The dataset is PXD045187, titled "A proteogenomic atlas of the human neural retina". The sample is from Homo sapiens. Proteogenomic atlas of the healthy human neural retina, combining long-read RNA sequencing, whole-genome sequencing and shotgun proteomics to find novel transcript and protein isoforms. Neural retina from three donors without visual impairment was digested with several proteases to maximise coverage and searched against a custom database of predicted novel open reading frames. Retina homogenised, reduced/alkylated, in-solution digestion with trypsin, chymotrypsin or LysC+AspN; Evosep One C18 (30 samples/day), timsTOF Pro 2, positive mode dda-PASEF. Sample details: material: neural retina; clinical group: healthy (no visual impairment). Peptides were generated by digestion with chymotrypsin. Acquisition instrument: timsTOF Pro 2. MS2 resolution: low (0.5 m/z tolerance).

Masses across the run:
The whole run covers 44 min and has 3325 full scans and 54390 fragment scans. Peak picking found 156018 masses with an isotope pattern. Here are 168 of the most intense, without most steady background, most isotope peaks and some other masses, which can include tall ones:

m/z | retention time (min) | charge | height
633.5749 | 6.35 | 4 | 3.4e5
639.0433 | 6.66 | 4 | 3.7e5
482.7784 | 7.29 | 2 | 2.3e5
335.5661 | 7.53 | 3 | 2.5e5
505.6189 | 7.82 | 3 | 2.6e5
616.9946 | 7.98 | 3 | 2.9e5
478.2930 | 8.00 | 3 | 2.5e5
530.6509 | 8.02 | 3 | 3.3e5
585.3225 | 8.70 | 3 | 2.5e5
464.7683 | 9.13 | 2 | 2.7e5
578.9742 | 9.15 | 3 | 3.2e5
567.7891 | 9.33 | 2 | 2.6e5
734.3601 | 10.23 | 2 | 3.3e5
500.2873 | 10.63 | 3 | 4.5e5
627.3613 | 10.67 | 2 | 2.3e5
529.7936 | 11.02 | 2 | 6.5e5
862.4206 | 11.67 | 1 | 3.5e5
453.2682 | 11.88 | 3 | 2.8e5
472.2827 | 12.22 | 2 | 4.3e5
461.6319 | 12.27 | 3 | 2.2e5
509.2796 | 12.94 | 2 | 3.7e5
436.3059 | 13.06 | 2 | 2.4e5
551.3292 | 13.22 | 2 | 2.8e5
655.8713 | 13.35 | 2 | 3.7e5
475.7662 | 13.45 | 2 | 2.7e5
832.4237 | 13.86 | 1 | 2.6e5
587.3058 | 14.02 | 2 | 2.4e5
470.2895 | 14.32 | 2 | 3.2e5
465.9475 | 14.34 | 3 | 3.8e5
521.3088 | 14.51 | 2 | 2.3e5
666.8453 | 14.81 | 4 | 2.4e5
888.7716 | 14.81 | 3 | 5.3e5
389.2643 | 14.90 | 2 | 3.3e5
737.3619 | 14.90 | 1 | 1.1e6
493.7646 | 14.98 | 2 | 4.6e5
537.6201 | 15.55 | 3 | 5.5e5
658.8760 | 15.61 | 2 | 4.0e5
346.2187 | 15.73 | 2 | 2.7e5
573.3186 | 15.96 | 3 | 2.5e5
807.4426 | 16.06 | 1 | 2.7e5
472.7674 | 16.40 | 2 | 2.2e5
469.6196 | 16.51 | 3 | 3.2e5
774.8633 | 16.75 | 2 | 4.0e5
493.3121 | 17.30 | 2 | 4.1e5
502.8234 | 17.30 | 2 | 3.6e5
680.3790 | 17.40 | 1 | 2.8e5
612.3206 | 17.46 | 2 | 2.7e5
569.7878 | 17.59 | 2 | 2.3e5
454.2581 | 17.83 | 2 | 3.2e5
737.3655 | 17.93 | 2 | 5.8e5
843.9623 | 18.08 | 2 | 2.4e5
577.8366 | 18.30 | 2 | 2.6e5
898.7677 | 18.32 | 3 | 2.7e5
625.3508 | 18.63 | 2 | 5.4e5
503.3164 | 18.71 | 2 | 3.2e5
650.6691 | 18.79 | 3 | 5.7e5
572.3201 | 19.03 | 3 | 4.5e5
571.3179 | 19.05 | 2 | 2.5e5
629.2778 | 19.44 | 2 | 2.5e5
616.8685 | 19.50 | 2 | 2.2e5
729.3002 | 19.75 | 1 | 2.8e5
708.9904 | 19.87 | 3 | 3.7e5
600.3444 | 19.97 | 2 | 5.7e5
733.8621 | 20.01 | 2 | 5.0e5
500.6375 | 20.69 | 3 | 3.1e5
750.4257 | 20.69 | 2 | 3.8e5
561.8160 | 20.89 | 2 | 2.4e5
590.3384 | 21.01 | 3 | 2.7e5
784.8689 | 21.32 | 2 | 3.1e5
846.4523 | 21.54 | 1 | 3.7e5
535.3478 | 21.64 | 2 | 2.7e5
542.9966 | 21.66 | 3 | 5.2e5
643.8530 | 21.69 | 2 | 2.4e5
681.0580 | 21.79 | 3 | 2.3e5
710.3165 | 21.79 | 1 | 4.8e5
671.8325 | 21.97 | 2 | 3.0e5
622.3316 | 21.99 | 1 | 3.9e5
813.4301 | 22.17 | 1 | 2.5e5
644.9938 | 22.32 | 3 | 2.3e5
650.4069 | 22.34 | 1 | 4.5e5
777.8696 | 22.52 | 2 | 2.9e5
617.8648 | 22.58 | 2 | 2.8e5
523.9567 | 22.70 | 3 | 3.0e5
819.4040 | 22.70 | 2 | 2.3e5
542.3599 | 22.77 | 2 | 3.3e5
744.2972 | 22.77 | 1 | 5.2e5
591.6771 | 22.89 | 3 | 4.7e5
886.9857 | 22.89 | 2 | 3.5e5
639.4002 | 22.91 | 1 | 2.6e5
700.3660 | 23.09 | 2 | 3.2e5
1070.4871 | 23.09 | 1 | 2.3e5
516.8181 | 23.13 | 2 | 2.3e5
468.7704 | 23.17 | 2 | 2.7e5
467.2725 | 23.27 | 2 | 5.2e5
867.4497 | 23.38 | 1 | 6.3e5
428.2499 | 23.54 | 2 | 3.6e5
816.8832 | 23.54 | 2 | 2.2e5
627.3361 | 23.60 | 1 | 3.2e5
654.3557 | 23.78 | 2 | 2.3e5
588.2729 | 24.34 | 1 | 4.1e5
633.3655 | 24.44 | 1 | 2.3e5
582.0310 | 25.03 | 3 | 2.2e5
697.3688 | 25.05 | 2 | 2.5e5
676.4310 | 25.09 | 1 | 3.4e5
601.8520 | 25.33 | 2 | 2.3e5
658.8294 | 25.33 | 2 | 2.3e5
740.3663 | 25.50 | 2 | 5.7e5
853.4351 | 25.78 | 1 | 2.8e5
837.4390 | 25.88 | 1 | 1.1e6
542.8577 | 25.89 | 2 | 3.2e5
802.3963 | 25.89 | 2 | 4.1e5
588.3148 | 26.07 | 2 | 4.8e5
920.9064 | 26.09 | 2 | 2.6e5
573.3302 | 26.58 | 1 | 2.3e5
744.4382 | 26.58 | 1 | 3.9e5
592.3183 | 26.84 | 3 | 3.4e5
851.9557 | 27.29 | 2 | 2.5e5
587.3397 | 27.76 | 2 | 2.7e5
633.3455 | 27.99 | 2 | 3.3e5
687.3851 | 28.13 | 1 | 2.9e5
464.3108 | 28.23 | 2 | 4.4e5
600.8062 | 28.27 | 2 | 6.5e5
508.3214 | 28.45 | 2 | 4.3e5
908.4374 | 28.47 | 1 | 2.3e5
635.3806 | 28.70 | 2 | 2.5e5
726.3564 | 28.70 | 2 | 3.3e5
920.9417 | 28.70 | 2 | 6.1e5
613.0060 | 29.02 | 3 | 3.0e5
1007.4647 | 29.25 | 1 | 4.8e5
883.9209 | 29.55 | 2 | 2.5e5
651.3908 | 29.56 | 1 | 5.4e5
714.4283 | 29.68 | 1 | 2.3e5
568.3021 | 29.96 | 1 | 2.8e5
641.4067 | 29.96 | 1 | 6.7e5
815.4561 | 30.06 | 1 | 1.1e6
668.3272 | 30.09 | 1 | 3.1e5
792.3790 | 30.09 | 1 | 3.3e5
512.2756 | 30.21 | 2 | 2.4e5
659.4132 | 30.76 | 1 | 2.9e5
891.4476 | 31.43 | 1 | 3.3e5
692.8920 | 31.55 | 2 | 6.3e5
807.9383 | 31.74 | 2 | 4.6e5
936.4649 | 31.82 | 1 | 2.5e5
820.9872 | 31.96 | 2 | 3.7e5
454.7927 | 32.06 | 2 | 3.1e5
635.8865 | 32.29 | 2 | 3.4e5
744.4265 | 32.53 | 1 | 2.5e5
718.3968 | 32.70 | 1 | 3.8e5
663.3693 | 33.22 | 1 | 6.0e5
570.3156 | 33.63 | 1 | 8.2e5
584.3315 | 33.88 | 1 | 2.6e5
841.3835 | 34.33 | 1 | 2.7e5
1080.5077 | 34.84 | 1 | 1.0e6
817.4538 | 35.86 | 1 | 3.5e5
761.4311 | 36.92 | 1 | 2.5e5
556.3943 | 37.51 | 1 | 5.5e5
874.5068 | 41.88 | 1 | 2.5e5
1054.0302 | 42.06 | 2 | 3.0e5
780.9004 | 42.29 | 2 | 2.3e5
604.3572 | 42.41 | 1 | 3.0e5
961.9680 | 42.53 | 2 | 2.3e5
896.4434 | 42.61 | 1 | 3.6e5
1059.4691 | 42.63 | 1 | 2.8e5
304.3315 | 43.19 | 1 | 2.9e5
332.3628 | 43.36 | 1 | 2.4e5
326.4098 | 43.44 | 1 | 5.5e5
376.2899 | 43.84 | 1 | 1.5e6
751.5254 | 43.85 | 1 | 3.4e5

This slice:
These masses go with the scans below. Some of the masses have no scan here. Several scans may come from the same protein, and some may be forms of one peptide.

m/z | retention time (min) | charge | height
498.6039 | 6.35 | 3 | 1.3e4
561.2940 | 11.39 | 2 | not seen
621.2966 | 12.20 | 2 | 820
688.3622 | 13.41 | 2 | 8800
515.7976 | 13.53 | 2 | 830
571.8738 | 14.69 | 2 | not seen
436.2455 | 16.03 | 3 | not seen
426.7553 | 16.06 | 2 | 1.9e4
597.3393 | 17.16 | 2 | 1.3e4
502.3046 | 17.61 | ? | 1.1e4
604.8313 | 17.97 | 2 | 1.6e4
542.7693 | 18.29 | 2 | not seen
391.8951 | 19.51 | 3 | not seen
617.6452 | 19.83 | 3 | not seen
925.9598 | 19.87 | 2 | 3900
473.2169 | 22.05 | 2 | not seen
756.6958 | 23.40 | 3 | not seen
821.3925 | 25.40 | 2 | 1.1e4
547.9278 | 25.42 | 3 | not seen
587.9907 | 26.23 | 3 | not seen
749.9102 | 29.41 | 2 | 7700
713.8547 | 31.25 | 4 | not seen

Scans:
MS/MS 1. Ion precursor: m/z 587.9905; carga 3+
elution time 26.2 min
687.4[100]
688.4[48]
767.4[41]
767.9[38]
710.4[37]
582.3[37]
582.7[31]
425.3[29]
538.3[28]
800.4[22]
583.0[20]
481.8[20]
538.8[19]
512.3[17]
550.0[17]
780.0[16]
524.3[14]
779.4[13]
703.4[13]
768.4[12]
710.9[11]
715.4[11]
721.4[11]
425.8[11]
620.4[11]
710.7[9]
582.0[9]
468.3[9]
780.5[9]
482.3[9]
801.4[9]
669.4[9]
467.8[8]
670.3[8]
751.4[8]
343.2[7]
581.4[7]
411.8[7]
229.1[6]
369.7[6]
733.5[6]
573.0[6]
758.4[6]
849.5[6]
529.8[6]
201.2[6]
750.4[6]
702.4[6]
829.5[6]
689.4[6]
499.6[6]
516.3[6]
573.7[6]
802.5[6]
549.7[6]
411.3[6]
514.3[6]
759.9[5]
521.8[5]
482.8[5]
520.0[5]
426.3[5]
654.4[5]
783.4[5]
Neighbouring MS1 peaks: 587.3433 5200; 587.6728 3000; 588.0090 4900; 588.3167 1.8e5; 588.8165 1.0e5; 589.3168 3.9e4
Peak labels: 201.2: a2 | 229.1: b2 | 343.2: b3 | 425.3: b7²⁺ | 481.8: b8²⁺ | 512.3: y12³⁺ or y8-H2O²⁺ | 538.3: b9²⁺ | 550.0: y13³⁺ | 582.3: precursor-H2O³⁺ | 669.4: y5-H2O | 687.4: y5 | 688.4: y5 iso1 | 703.4: b6-H2O | 710.4: y11²⁺ | 715.4: b12²⁺ | 721.4: b6 | 767.4: y12²⁺ | 779.4: b13²⁺ | 783.4: y6-NH3 | 800.4: y6 | 801.4: y6 iso1 | 849.5: b7
Peptide candidates:
  DLNLKHQILPKEQW | secure
Protein: Cytochrome b-c1 complex subunit 7 (UQCRB, P14927)

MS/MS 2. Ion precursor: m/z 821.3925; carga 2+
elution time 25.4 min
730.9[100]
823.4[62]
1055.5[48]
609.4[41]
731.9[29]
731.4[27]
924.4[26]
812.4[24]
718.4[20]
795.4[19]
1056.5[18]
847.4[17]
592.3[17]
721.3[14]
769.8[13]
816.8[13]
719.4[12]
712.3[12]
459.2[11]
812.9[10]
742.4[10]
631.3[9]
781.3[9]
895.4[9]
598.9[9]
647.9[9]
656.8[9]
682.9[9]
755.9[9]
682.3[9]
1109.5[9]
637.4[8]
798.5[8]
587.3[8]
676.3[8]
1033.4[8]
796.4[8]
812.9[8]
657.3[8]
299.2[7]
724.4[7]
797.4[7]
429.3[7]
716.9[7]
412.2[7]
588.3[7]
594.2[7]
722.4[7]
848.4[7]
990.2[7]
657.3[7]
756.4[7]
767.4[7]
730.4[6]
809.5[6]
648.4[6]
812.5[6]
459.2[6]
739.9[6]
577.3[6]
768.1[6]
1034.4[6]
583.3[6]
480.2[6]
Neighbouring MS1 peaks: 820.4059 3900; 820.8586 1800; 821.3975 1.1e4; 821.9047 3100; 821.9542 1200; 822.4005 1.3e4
Peak labels: 459.2: b4 | 587.3: b5 | 592.3: y5-NH3 or y10²⁺ | 609.4: y5 | 656.8: y11²⁺ | 712.3: y12-H2O²⁺ | 718.4: b6 | 719.4: b6 iso1 | 721.3: y12²⁺ | 724.4: y6 | 730.9: b13²⁺ | 795.4: y7 | 796.4: y7 iso1 | 812.4: precursor-H2O²⁺ | 847.4: b7 | 848.4: b7 iso1 | 924.4: y8 | 1033.4: b9 | 1034.4: b9 iso1 | 1055.5: y9 | 1056.5: y9 iso1
Peptide candidates:
  SIEEKMEADARSIY | secure
Protein: Polyadenylate-binding protein 2 (PABPN1, Q86U42) (or a close relative)

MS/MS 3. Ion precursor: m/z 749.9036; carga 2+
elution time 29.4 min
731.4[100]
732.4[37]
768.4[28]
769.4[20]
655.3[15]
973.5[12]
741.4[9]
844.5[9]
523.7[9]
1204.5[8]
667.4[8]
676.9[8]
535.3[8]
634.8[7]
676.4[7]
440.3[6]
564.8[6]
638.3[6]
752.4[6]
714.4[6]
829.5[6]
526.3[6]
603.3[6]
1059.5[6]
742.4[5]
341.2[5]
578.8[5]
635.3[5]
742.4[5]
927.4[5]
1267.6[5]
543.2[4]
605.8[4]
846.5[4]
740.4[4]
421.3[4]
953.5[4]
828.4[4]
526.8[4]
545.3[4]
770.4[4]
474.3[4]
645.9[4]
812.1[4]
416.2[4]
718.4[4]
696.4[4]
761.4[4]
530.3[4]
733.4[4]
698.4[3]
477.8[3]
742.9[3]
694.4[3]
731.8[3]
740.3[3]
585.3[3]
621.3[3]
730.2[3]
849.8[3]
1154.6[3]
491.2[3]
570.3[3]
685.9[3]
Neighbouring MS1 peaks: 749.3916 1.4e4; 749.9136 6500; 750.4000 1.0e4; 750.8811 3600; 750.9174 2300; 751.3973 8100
Peak labels: 341.2: b3 | 421.3: y3 | 526.3: b5 | 535.3: y4 | 638.3: b6-NH3 | 655.3: b6 | 667.4: b12²⁺ | 694.4: y12²⁺ | 714.4: y6-NH3 | 731.4: y6 | 740.4: a7 | 768.4: b7 | 844.5: y7 | 973.5: y8
Peptide candidates:
  (pyro)-QKTGQEIPVNVRF | secure
Protein: Cytosolic non-specific dipeptidase (CNDP2, Q96KP4)

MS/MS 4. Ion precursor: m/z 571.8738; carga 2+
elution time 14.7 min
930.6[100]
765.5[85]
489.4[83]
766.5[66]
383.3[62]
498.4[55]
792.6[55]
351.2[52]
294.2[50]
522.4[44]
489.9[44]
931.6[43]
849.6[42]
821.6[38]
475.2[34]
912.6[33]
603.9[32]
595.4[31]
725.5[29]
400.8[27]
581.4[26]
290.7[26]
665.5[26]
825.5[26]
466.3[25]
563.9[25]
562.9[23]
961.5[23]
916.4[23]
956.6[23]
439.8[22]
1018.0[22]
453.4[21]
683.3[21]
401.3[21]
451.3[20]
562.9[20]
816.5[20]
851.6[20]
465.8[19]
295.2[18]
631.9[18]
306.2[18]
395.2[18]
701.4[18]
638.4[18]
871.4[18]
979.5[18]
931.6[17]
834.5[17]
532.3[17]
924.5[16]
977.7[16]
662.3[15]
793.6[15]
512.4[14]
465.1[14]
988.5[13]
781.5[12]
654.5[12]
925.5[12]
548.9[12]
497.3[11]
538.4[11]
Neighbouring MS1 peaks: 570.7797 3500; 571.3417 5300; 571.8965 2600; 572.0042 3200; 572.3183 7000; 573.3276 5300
Peak labels: 294.2: y2 | 351.2: y3 | 465.8: y8²⁺ | 466.3: b4 | 489.4: b9²⁺ | 522.4: y9²⁺ | 532.3: y5-NH3 | 562.9: precursor-H2O²⁺ | 665.5: a6 | 792.6: b7 | 793.6: b7 iso1 | 816.5: y7-NH3 | 849.6: b8 | 930.6: y8 | 931.6: y8 iso1 | 977.7: b9
Peptide candidates:
  VIPRKVVGKF | secure
Protein: Cytosolic non-specific dipeptidase (CNDP2, Q96KP4)

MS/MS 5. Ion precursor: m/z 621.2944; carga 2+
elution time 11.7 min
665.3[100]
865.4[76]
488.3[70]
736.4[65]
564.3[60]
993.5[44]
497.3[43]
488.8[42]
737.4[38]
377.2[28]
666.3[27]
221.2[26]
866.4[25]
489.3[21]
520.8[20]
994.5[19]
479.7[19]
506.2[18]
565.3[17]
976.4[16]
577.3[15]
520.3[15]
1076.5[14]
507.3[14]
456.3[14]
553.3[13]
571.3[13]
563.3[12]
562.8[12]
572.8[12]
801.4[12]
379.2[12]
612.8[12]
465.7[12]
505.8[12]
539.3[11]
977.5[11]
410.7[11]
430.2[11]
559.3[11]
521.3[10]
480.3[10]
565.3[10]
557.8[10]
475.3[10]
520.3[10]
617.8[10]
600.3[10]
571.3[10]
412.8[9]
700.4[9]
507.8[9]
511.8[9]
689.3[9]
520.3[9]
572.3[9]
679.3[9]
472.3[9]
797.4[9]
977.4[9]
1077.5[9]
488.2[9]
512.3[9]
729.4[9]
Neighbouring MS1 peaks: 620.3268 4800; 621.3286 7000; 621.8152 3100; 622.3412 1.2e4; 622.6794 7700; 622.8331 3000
Peak labels: 221.2: a2 | 377.2: b3 | 379.2: y3 | 488.3: b4-H2O | 497.3: y9²⁺ | 506.2: b4 | 507.3: y4 | 559.3: b5-H2O | 564.3: y5 | 565.3: y5 iso1 | 577.3: b5 | 665.3: y6 | 666.3: y6 iso1 | 736.4: y7 | 737.4: y7 iso1 | 865.4: y8 | 866.4: y8 iso1 | 976.4: y9-NH3 | 993.5: y9 | 994.5: y9 iso1 | 1076.5: b10 | 1077.5: b10 iso1
Peptide candidates:
  TFQEATGKNVM(ox) | secure
Protein: Cytosolic non-specific dipeptidase (CNDP2, Q96KP4)

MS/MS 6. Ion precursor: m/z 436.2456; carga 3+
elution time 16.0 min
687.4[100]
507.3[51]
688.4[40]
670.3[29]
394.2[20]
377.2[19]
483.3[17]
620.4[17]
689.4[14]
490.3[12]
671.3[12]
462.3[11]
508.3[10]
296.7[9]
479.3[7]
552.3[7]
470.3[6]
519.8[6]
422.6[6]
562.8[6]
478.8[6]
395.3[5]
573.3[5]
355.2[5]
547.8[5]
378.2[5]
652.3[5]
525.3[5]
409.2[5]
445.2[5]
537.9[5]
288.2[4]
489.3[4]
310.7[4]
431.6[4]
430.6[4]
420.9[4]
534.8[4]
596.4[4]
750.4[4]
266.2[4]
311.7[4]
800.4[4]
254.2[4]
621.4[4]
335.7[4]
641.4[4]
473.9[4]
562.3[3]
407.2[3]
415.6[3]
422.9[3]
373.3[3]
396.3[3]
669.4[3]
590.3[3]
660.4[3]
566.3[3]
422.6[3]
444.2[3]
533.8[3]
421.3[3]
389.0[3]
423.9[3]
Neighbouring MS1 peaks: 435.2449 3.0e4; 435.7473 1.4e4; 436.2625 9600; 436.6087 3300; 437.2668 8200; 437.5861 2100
Relative to scan 1, this peptide measures about 455.23 Da lighter. Recurring here: scan 1's y5 and y6. Shifted by that mass: that scan's b6 to 266.2 (b2 here), b7 to 394.2 (b3 here).
Peak labels: 266.2: b2 | 377.2: b3-NH3 | 378.2: b3-NH3 iso1 | 394.2: b3 | 395.3: b3 iso1 | 444.2: y3-H2O | 462.3: y3 | 489.3: b4-H2O | 490.3: b4-NH3 | 507.3: b4 | 508.3: b4 iso1 | 590.3: y4 | 620.4: b5 | 621.4: b5 iso1 | 670.3: y5-NH3 | 671.3: y5-NH3 iso1 | 687.4: y5 | 688.4: y5 iso1 | 800.4: y6
Peptide candidates:
  KHQILPKEQW | secure
Protein: Cytochrome b-c1 complex subunit 7 (UQCRB, P14927)

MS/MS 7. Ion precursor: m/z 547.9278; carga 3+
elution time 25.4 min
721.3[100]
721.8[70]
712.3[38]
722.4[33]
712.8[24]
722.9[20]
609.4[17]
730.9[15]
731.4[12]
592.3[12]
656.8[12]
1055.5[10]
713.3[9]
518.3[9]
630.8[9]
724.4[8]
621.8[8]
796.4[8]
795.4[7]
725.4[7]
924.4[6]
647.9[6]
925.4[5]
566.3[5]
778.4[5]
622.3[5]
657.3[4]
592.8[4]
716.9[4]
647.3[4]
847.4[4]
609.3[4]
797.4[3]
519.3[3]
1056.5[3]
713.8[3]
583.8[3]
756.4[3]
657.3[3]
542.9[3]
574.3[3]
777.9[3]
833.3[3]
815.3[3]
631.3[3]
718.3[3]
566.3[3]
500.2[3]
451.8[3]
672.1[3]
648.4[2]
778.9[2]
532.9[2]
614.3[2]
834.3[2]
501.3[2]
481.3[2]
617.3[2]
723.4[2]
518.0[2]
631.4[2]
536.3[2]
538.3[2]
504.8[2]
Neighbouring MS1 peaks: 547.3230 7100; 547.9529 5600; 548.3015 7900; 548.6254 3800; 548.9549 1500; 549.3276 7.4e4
Same neutral mass as scan 2, at another charge and at about the same time. Shared peaks include that scan's b13²⁺, y5, y6, y7, y8, y9, y11²⁺ and y12²⁺.
Peak labels: 538.3: y4 | 592.3: y10²⁺ or y5-NH3 | 609.4: y5 | 621.8: b11-H2O²⁺ | 630.8: b11²⁺ | 656.8: y11²⁺ | 712.3: y12-H2O²⁺ | 718.3: b6 | 721.3: y12²⁺ | 724.4: y6 | 730.9: b13²⁺ | 777.9: y13²⁺ | 795.4: y7 | 847.4: b7 | 924.4: y8 | 1055.5: y9 | 1056.5: y9 iso1
Peptide candidates:
  SIEEKMEADARSIY | secure
Protein: Polyadenylate-binding protein 2 (PABPN1, Q86U42) (or a close relative)

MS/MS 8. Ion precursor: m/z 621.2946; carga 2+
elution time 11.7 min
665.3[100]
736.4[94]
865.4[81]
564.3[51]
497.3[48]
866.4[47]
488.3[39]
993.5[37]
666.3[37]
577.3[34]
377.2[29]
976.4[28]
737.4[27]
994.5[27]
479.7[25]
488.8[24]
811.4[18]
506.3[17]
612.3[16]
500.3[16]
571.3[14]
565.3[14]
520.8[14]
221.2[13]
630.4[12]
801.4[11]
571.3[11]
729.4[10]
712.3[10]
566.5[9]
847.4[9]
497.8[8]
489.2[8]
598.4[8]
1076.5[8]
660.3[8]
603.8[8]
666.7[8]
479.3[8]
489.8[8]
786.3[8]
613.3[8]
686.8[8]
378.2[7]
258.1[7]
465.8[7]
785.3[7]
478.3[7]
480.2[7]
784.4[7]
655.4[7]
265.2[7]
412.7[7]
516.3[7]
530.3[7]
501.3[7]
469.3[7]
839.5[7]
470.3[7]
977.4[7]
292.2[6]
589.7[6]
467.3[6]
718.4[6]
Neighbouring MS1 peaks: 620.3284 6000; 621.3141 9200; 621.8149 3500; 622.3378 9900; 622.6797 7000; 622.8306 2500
The same precursor as scan 5 and at about the same time. The peaks in common include scan 5's b5, b10, y5, y6, y7, y8, y9 and y9²⁺.
Peak labels: 221.2: a2 | 265.2: y2 | 377.2: b3 | 378.2: b3 iso1 | 478.3: a4 | 488.3: b4-H2O | 497.3: y9²⁺ | 506.3: b4 | 564.3: y5 | 565.3: y5 iso1 | 577.3: b5 | 612.3: precursor-H2O²⁺ | 660.3: b6-H2O | 665.3: y6 | 666.3: y6 iso1 | 736.4: y7 | 737.4: y7 iso1 | 847.4: y8-H2O | 865.4: y8 | 866.4: y8 iso1 | 976.4: y9-NH3 | 977.4: b9 | 993.5: y9 | 994.5: y9 iso1 | 1076.5: b10
Peptide candidates:
  TFQEATGKNVM(ox) | secure
Protein: Cytosolic non-specific dipeptidase (CNDP2, Q96KP4)

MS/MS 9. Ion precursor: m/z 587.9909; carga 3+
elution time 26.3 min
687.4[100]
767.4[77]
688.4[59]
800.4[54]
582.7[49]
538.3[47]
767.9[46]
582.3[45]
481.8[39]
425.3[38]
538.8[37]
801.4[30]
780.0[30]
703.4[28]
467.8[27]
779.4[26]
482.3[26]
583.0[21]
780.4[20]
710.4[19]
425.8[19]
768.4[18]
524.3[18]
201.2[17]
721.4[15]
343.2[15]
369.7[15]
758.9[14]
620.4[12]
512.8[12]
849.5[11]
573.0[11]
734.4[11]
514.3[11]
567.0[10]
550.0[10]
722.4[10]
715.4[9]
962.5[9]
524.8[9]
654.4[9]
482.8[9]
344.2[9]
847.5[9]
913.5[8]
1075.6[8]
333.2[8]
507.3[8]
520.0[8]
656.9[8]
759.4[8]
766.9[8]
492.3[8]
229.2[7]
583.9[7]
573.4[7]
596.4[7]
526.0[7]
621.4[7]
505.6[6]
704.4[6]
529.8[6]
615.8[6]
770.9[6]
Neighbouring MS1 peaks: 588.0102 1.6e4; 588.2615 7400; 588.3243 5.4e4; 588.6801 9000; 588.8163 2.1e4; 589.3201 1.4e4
The same precursor as scan 1 and at about the same time. The peaks in common include that scan's b9²⁺, b12²⁺, b13²⁺, y5, y6, y11²⁺, y12²⁺ and y13³⁺.
Peak labels: 201.2: a2 | 229.2: b2 | 333.2: y2 | 343.2: b3 | 425.3: b7²⁺ | 481.8: b8²⁺ | 538.3: b9²⁺ | 550.0: y13³⁺ | 573.4: y4-NH3 | 582.3: precursor-H2O³⁺ | 687.4: y5 | 688.4: y5 iso1 | 703.4: b6-H2O | 710.4: y11²⁺ | 715.4: b12²⁺ | 721.4: b6 | 767.4: y12²⁺ | 779.4: b13²⁺ | 800.4: y6 | 801.4: y6 iso1 | 849.5: b7 | 913.5: y7 | 962.5: b8 | 1075.6: b9
Peptide candidates:
  DLNLKHQILPKEQW | secure
Protein: Cytochrome b-c1 complex subunit 7 (UQCRB, P14927)

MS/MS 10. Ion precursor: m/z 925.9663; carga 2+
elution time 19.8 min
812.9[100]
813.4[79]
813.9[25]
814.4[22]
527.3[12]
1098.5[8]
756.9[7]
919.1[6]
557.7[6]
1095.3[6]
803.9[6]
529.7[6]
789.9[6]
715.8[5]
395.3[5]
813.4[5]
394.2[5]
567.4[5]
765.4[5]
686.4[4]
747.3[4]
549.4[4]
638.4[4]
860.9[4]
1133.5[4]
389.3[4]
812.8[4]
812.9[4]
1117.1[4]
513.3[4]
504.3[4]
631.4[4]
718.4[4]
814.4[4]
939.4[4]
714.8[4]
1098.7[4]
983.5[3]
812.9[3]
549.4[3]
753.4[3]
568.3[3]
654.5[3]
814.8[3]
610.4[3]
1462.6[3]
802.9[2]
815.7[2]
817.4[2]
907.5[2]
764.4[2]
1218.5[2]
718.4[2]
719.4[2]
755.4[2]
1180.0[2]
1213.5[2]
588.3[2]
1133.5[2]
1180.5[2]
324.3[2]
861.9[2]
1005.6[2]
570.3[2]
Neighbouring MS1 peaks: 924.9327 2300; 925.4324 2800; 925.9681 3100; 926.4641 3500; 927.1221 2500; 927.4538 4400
Peak labels: 324.3: b3 | 389.3: y3 | 395.3: a4 | 549.4: b6-H2O | 567.4: b6 | 610.4: a7 | 631.4: y5 | 638.4: b7 | 686.4: y13²⁺ | 714.8: y14²⁺ | 718.4: y6 | 719.4: y6 iso1 | 753.4: b8 | 764.4: y15²⁺ | 812.9: y16²⁺ | 907.5: b10-H2O | 983.5: y9 | 1098.5: y10 | 1133.5: b12 | 1213.5: y11 | 1462.6: b15
Peptide candidates:
  LLPVGSADDGAHSQNEKL | secure
Protein: Cytosolic non-specific dipeptidase (CNDP2, Q96KP4)

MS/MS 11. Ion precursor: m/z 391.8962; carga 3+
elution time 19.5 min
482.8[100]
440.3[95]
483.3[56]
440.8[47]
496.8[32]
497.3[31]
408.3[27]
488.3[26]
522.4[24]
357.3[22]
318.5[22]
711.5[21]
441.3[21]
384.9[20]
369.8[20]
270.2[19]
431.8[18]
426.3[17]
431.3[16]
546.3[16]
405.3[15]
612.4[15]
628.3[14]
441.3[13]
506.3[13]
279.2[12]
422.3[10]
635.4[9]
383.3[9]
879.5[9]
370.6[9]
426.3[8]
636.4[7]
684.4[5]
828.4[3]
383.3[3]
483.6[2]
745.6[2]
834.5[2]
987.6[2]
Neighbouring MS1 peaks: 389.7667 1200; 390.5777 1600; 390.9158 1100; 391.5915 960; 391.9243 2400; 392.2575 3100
Peak labels: 270.2: b2 or b4²⁺ | 383.3: b6²⁺ | 408.3: b3-H2O | 426.3: b3 | 431.3: b7-H2O²⁺ | 440.3: b7²⁺ | 496.8: b8²⁺ | 635.4: y5 | 879.5: b7
Peptide candidates:
  IRRLPENLY | secure
Protein: Cytochrome b-c1 complex subunit 7 (UQCRB, P14927)

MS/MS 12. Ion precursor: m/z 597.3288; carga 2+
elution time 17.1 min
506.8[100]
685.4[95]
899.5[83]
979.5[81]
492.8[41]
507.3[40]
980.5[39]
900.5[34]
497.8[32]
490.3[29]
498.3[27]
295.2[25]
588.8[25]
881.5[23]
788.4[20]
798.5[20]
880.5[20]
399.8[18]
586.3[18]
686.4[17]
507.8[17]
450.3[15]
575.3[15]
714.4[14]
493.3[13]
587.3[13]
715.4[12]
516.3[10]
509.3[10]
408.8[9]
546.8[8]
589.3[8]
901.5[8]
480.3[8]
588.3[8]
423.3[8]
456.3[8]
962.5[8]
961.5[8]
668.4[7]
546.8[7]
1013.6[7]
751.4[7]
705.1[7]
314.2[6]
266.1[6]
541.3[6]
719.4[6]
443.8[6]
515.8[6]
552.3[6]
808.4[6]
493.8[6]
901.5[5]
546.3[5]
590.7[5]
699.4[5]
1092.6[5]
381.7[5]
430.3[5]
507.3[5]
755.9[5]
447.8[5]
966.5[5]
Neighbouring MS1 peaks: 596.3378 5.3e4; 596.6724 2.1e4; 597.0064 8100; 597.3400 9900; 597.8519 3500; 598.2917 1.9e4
Peak labels: 295.2: y2 | 314.2: b3 | 423.3: y3 | 450.3: b8²⁺ | 480.3: y4 | 490.3: y8²⁺ | 506.8: b9²⁺ | 546.8: y9²⁺ | 714.4: b6 | 751.4: y6 | 880.5: y7 | 881.5: b8-H2O | 899.5: b8 | 900.5: b8 iso1 | 961.5: y8-H2O | 962.5: y8-NH3 | 979.5: y8 | 980.5: y8 iso1 | 1092.6: y9
Peptide candidates:
  TLVERDGKLY | secure
Protein: Cytosolic non-specific dipeptidase (CNDP2, Q96KP4)

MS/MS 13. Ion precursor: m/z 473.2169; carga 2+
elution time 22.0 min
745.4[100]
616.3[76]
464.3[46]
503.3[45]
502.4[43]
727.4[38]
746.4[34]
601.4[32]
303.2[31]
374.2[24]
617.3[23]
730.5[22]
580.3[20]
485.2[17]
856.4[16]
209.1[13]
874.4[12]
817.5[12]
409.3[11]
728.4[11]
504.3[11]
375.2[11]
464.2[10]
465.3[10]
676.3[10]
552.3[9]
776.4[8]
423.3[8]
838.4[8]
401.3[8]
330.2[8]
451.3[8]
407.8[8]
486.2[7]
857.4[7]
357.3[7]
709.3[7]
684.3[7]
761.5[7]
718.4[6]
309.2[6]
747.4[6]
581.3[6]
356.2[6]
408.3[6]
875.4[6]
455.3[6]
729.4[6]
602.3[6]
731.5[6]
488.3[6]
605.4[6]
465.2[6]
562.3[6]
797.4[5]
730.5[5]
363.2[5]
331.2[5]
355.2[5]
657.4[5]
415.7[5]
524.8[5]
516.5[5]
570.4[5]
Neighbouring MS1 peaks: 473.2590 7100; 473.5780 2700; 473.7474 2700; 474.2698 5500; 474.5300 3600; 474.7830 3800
Peak labels: 303.2: y2 | 330.2: b3 | 356.2: y3-H2O | 374.2: y3 | 464.3: precursor-H2O²⁺ | 485.2: y4-H2O | 486.2: y4-H2O iso1 | 503.3: y4 | 504.3: y4 iso1 | 616.3: y5 | 617.3: y5 iso1 | 745.4: y6 | 746.4: y6 iso1 | 856.4: y7-H2O | 857.4: y7-H2O iso1 | 874.4: y7 | 875.4: y7 iso1
Peptide candidates:
  AEELEAHF | secure
Protein: Polyadenylate-binding protein 2 (PABPN1, Q86U42) (or a close relative)

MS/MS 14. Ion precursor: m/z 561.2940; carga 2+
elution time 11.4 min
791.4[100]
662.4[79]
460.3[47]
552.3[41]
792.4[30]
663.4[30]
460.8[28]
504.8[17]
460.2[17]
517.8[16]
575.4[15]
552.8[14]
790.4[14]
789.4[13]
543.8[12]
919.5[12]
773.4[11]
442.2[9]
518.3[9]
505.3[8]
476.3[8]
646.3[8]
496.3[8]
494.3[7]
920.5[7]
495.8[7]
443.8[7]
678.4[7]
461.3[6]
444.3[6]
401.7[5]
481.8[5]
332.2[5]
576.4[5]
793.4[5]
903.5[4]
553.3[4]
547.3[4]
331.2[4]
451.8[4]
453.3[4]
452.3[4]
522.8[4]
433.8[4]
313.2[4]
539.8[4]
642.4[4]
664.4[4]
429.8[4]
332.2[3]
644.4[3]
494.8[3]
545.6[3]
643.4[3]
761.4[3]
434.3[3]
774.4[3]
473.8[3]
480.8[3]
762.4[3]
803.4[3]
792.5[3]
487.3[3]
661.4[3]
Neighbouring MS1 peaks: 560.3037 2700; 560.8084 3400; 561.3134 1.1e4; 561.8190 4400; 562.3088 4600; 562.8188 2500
Peak labels: 313.2: b3-H2O | 331.2: b3 | 442.2: b4-H2O | 460.2: b4 | 476.3: y4 | 517.8: y9²⁺ | 547.3: b5 | 552.3: precursor-H2O²⁺ | 575.4: y5 | 576.4: y5 iso1 | 644.4: y6-H2O | 646.3: b6 | 662.4: y6 | 663.4: y6 iso1 | 773.4: y7-H2O | 791.4: y7 | 792.4: y7 iso1 | 903.5: b8 | 919.5: y8 | 920.5: y8 iso1
Peptide candidates:
  SDKESVRTSL | secure
Protein: Polyadenylate-binding protein 2 (PABPN1, Q86U42) (or a close relative)

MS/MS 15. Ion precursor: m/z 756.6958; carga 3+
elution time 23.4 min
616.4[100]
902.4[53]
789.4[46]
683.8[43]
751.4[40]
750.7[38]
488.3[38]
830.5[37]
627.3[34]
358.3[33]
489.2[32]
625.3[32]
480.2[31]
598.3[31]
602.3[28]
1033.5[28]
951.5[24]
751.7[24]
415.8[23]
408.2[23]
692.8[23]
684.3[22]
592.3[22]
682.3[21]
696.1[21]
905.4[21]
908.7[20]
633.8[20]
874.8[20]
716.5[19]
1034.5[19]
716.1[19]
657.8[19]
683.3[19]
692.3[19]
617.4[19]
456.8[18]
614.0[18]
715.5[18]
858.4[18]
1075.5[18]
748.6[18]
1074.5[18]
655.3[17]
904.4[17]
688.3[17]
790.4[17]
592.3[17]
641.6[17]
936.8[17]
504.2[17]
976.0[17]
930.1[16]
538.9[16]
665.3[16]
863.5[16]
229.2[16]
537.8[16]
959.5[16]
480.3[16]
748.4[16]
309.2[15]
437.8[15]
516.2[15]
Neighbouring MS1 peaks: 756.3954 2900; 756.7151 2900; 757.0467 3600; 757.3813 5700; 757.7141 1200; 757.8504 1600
Peak labels: 358.3: y6²⁺ | 415.8: y7²⁺ | 480.2: y8²⁺ | 488.3: y4 | 537.8: y9²⁺ | 598.3: b10²⁺ | 602.3: y10²⁺ | 616.4: y5 | 617.4: y5 iso1 | 655.3: b11²⁺ | 683.8: y11²⁺ | 688.3: b6 | 715.5: y6 | 750.7: precursor-H2O³⁺ | 789.4: b7 | 790.4: b7 iso1 | 830.5: y7 | 902.4: b8 | 959.5: y8 | 1074.5: y9
Peptide candidates:
  GLMRDDTIYEDEDVKEAIR | secure
Protein: Cytochrome b-c1 complex subunit 7 (UQCRB, P14927)

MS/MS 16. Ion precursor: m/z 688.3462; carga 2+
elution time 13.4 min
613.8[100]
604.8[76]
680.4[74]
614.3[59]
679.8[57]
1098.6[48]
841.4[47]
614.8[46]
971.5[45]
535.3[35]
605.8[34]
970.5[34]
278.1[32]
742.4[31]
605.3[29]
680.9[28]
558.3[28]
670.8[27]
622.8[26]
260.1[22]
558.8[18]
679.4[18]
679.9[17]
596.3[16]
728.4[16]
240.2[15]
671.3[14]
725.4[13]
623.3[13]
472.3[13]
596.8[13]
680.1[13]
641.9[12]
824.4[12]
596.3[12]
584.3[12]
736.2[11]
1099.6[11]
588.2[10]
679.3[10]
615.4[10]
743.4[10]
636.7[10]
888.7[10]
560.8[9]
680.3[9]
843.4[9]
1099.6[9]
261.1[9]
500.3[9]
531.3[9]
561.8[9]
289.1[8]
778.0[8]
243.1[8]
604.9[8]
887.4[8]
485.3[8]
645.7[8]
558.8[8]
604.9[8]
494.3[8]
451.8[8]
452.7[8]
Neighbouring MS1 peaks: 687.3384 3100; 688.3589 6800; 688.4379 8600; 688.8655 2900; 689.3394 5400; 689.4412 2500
Peak labels: 240.2: b2-H2O | 260.1: y2-H2O | 278.1: y2 | 494.3: y8-H2O²⁺ | 535.3: y4 | 596.3: b5-NH3 | 604.9: b10-H2O²⁺ | 613.8: b10²⁺ | 679.4: precursor-H2O²⁺ | 725.4: b6-NH3 | 742.4: b6 | 743.4: b6 iso1 | 824.4: b7-NH3 | 841.4: b7 | 970.5: b8 | 1098.6: b9 | 1099.6: b9 iso1
Peptide candidates:
  KELQNEVEKQM | probable
  EADNLKGLEKQM | outside chance
Different peptides fit this precursor.
Protein: Polyadenylate-binding protein 2 (PABPN1, Q86U42) (or a close relative)

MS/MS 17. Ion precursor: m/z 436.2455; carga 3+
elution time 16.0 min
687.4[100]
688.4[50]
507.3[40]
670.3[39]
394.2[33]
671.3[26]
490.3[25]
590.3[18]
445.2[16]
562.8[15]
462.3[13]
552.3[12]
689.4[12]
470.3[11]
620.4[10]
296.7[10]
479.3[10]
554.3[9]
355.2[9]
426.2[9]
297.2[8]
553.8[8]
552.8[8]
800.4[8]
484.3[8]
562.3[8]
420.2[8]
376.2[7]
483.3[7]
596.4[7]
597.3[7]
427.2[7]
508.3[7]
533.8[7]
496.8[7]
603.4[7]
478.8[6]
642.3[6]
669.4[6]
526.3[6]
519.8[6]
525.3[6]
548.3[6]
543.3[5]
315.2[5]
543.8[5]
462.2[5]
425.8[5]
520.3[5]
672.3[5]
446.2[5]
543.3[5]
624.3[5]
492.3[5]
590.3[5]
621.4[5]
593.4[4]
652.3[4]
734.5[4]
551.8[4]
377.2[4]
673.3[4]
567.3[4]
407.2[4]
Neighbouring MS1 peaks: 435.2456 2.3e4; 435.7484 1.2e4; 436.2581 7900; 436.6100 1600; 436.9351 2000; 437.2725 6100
The same precursor as scan 6 and at about the same time. The peaks in common include scan 6's b3, b4, b5, y3, y4, y5 and y6.
Peak labels: 315.2: y2-H2O | 376.2: b3-H2O | 394.2: b3 | 445.2: y3-NH3 | 446.2: y3-NH3 iso1 | 462.3: y3 | 490.3: b4-NH3 | 507.3: b4 | 508.3: b4 iso1 | 551.8: b9²⁺ | 590.3: y4 | 620.4: b5 | 621.4: b5 iso1 | 670.3: y5-NH3 | 687.4: y5 | 688.4: y5 iso1 | 800.4: y6
Peptide candidates:
  KHQILPKEQW | secure
Protein: Cytochrome b-c1 complex subunit 7 (UQCRB, P14927)

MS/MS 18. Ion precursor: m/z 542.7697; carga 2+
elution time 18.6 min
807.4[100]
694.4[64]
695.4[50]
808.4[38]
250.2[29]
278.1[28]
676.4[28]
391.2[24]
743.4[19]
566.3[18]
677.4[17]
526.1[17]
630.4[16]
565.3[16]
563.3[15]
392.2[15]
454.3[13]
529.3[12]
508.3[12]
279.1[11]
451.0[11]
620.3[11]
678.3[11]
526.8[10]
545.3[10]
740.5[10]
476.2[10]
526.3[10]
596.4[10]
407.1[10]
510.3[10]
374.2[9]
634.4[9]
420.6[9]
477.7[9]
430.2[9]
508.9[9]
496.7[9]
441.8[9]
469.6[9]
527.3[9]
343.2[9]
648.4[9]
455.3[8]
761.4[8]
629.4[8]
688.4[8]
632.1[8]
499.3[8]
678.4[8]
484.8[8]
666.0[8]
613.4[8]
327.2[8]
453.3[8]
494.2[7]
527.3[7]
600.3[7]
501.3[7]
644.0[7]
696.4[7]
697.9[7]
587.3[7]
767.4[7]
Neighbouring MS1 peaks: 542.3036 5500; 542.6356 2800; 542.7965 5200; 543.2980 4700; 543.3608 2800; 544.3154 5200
Peak labels: 250.2: a2 | 278.1: b2 | 279.1: y2 | 374.2: b3-NH3 | 391.2: b3 | 407.1: y3 | 508.3: y4 | 565.3: y5 | 676.4: y6-H2O | 694.4: y6 | 807.4: y7 | 808.4: y7 iso1
Peptide candidates:
  NYIEGTKM(ox)L | secure
Protein: Cytosolic non-specific dipeptidase (CNDP2, Q96KP4)

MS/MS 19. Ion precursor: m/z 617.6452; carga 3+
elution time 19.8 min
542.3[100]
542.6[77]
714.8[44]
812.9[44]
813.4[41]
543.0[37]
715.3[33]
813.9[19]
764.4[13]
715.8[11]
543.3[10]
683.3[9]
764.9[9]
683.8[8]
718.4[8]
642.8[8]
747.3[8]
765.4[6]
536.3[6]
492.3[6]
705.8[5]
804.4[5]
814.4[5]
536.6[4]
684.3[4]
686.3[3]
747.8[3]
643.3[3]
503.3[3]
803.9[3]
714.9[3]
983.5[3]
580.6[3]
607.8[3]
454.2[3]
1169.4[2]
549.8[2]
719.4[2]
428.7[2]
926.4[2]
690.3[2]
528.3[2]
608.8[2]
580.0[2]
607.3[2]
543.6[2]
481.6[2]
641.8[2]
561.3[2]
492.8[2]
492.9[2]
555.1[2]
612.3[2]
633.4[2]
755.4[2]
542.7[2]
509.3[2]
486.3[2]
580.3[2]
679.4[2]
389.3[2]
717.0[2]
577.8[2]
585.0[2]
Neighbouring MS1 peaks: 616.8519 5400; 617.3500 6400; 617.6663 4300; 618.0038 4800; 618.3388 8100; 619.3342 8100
The same neutral mass as scan 10, in a different charge state and at about the same time. Recurring here: that scan's y6, y9, y13²⁺, y14²⁺, y15²⁺ and y16²⁺.
Peak labels: 492.3: y9²⁺ | 503.3: y4 | 542.3: y16³⁺ | 549.8: y10²⁺ | 607.3: y11²⁺ | 642.8: y12²⁺ | 686.3: y13²⁺ | 714.8: y14²⁺ | 718.4: y6 | 719.4: y6 iso1 | 764.4: y15²⁺ | 812.9: y16²⁺ | 926.4: y8 | 983.5: y9
Peptide candidates:
  LLPVGSADDGAHSQNEKL | secure
Protein: Cytosolic non-specific dipeptidase (CNDP2, Q96KP4)

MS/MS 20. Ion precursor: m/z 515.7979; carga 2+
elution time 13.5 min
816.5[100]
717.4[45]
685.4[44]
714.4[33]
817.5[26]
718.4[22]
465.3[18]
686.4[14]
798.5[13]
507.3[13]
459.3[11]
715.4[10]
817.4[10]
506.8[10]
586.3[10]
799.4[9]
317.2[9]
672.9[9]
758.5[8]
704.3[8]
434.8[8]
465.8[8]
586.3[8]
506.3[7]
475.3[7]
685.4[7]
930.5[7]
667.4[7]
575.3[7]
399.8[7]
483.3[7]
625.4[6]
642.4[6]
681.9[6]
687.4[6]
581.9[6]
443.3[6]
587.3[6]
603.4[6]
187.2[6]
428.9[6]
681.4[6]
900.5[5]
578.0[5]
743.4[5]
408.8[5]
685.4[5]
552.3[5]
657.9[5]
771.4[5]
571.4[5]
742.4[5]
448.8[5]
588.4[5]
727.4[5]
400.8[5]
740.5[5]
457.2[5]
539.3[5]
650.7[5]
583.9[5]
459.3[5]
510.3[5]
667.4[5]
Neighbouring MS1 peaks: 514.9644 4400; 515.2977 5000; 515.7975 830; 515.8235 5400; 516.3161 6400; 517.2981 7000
Compared with scan 12, the neutral mass is about 163.06 Da lighter. Shared peaks include scan 12's b6. Moved by the same mass, divided by the ion's charge: that scan's y4 to 317.2 (y3 here), y7 to 717.4 (y6 here), y8 to 816.5 (y7 here), y9²⁺ to 465.3 (y8²⁺ here).
Peak labels: 187.2: a2 | 317.2: y3 | 443.3: b4 | 465.3: y8²⁺ | 506.8: precursor-H2O²⁺ | 714.4: b6 | 715.4: b6 iso1 | 717.4: y6 | 718.4: y6 iso1 | 771.4: b7 | 798.5: y7-H2O | 816.5: y7 | 817.4: y7 iso1
Peptide candidates:
  TLVERDGKL | secure
Protein: Cytosolic non-specific dipeptidase (CNDP2, Q96KP4)

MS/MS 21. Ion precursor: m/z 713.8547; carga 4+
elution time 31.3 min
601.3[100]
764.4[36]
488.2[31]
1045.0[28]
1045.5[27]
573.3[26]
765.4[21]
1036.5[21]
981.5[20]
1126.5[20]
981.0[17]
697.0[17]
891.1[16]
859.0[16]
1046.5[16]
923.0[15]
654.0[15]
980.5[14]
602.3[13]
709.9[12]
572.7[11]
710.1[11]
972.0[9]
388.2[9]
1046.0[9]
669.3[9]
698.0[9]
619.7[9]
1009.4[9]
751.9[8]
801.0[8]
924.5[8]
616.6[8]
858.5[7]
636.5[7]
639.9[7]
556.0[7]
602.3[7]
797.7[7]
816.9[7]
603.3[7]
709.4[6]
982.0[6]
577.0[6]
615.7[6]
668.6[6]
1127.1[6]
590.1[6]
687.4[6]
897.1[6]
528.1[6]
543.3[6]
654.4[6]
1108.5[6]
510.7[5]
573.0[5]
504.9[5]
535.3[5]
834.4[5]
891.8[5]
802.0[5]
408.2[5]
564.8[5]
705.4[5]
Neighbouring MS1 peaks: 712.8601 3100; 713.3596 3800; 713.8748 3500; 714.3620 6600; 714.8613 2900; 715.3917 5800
Peak labels: 488.2: b4 | 601.3: b5 | 602.3: b5 iso1 | 687.4: y11²⁺ | 764.4: b6 | 765.4: b6 iso1 | 801.0: y13²⁺ | 858.5: y14²⁺ | 897.1: b15²⁺ | 923.0: y15²⁺ | 981.0: y16²⁺ | 1045.0: y17²⁺ | 1126.5: y18²⁺
Peptide candidates:
  RDDTIYEDEDVKEAIRRLPENLY | probable
Protein: Cytochrome b-c1 complex subunit 7 (UQCRB, P14927)

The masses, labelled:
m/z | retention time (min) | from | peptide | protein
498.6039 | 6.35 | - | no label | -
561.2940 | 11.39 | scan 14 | SDKESVRTSL | PABPN1 (or a close relative)
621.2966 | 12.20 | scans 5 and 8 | TFQEATGKNVM(ox) | CNDP2
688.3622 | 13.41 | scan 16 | KELQNEVEKQM | PABPN1 (or a close relative)
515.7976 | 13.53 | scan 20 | TLVERDGKL | CNDP2
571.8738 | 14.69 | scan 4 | VIPRKVVGKF | CNDP2
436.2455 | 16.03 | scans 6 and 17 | KHQILPKEQW | UQCRB
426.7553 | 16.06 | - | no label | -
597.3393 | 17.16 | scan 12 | TLVERDGKLY | CNDP2
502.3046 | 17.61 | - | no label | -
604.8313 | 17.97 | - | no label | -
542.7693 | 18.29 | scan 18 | NYIEGTKM(ox)L | CNDP2
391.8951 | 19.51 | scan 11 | IRRLPENLY | UQCRB
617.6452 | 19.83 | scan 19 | LLPVGSADDGAHSQNEKL | CNDP2
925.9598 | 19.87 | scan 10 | LLPVGSADDGAHSQNEKL | CNDP2
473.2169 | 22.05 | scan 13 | AEELEAHF | PABPN1 (or a close relative)
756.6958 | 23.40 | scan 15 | GLMRDDTIYEDEDVKEAIR | UQCRB
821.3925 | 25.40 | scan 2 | SIEEKMEADARSIY | PABPN1 (or a close relative)
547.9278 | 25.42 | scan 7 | SIEEKMEADARSIY | PABPN1 (or a close relative)
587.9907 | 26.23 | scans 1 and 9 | DLNLKHQILPKEQW | UQCRB
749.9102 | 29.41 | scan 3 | (pyro)-QKTGQEIPVNVRF | CNDP2
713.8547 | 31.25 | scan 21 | RDDTIYEDEDVKEAIRRLPENLY | UQCRB

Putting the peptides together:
- Scans 1, 6, 9, 11, 15, 17 and 21: 5 peptides of Cytochrome b-c1 complex subunit 7 (UQCRB, P14927). These scans cover residues 31-56 and 68-81 of its 111 residues.
- Scans 2, 7, 13, 14 and 16: 4 peptides of Polyadenylate-binding protein 2 (PABPN1, Q86U42). These scans cover residues 137-147, 162-175, 185-192 and 221-230 of its 306 residues. Each could also come from a close relative.
- Scans 3, 4, 5, 8, 10, 12, 18, 19 and 20: 7 peptides of Cytosolic non-specific dipeptidase (CNDP2, Q96KP4). These scans cover residues 117-126, 148-160, 331-340, 423-451 and 455-463 of its 475 residues.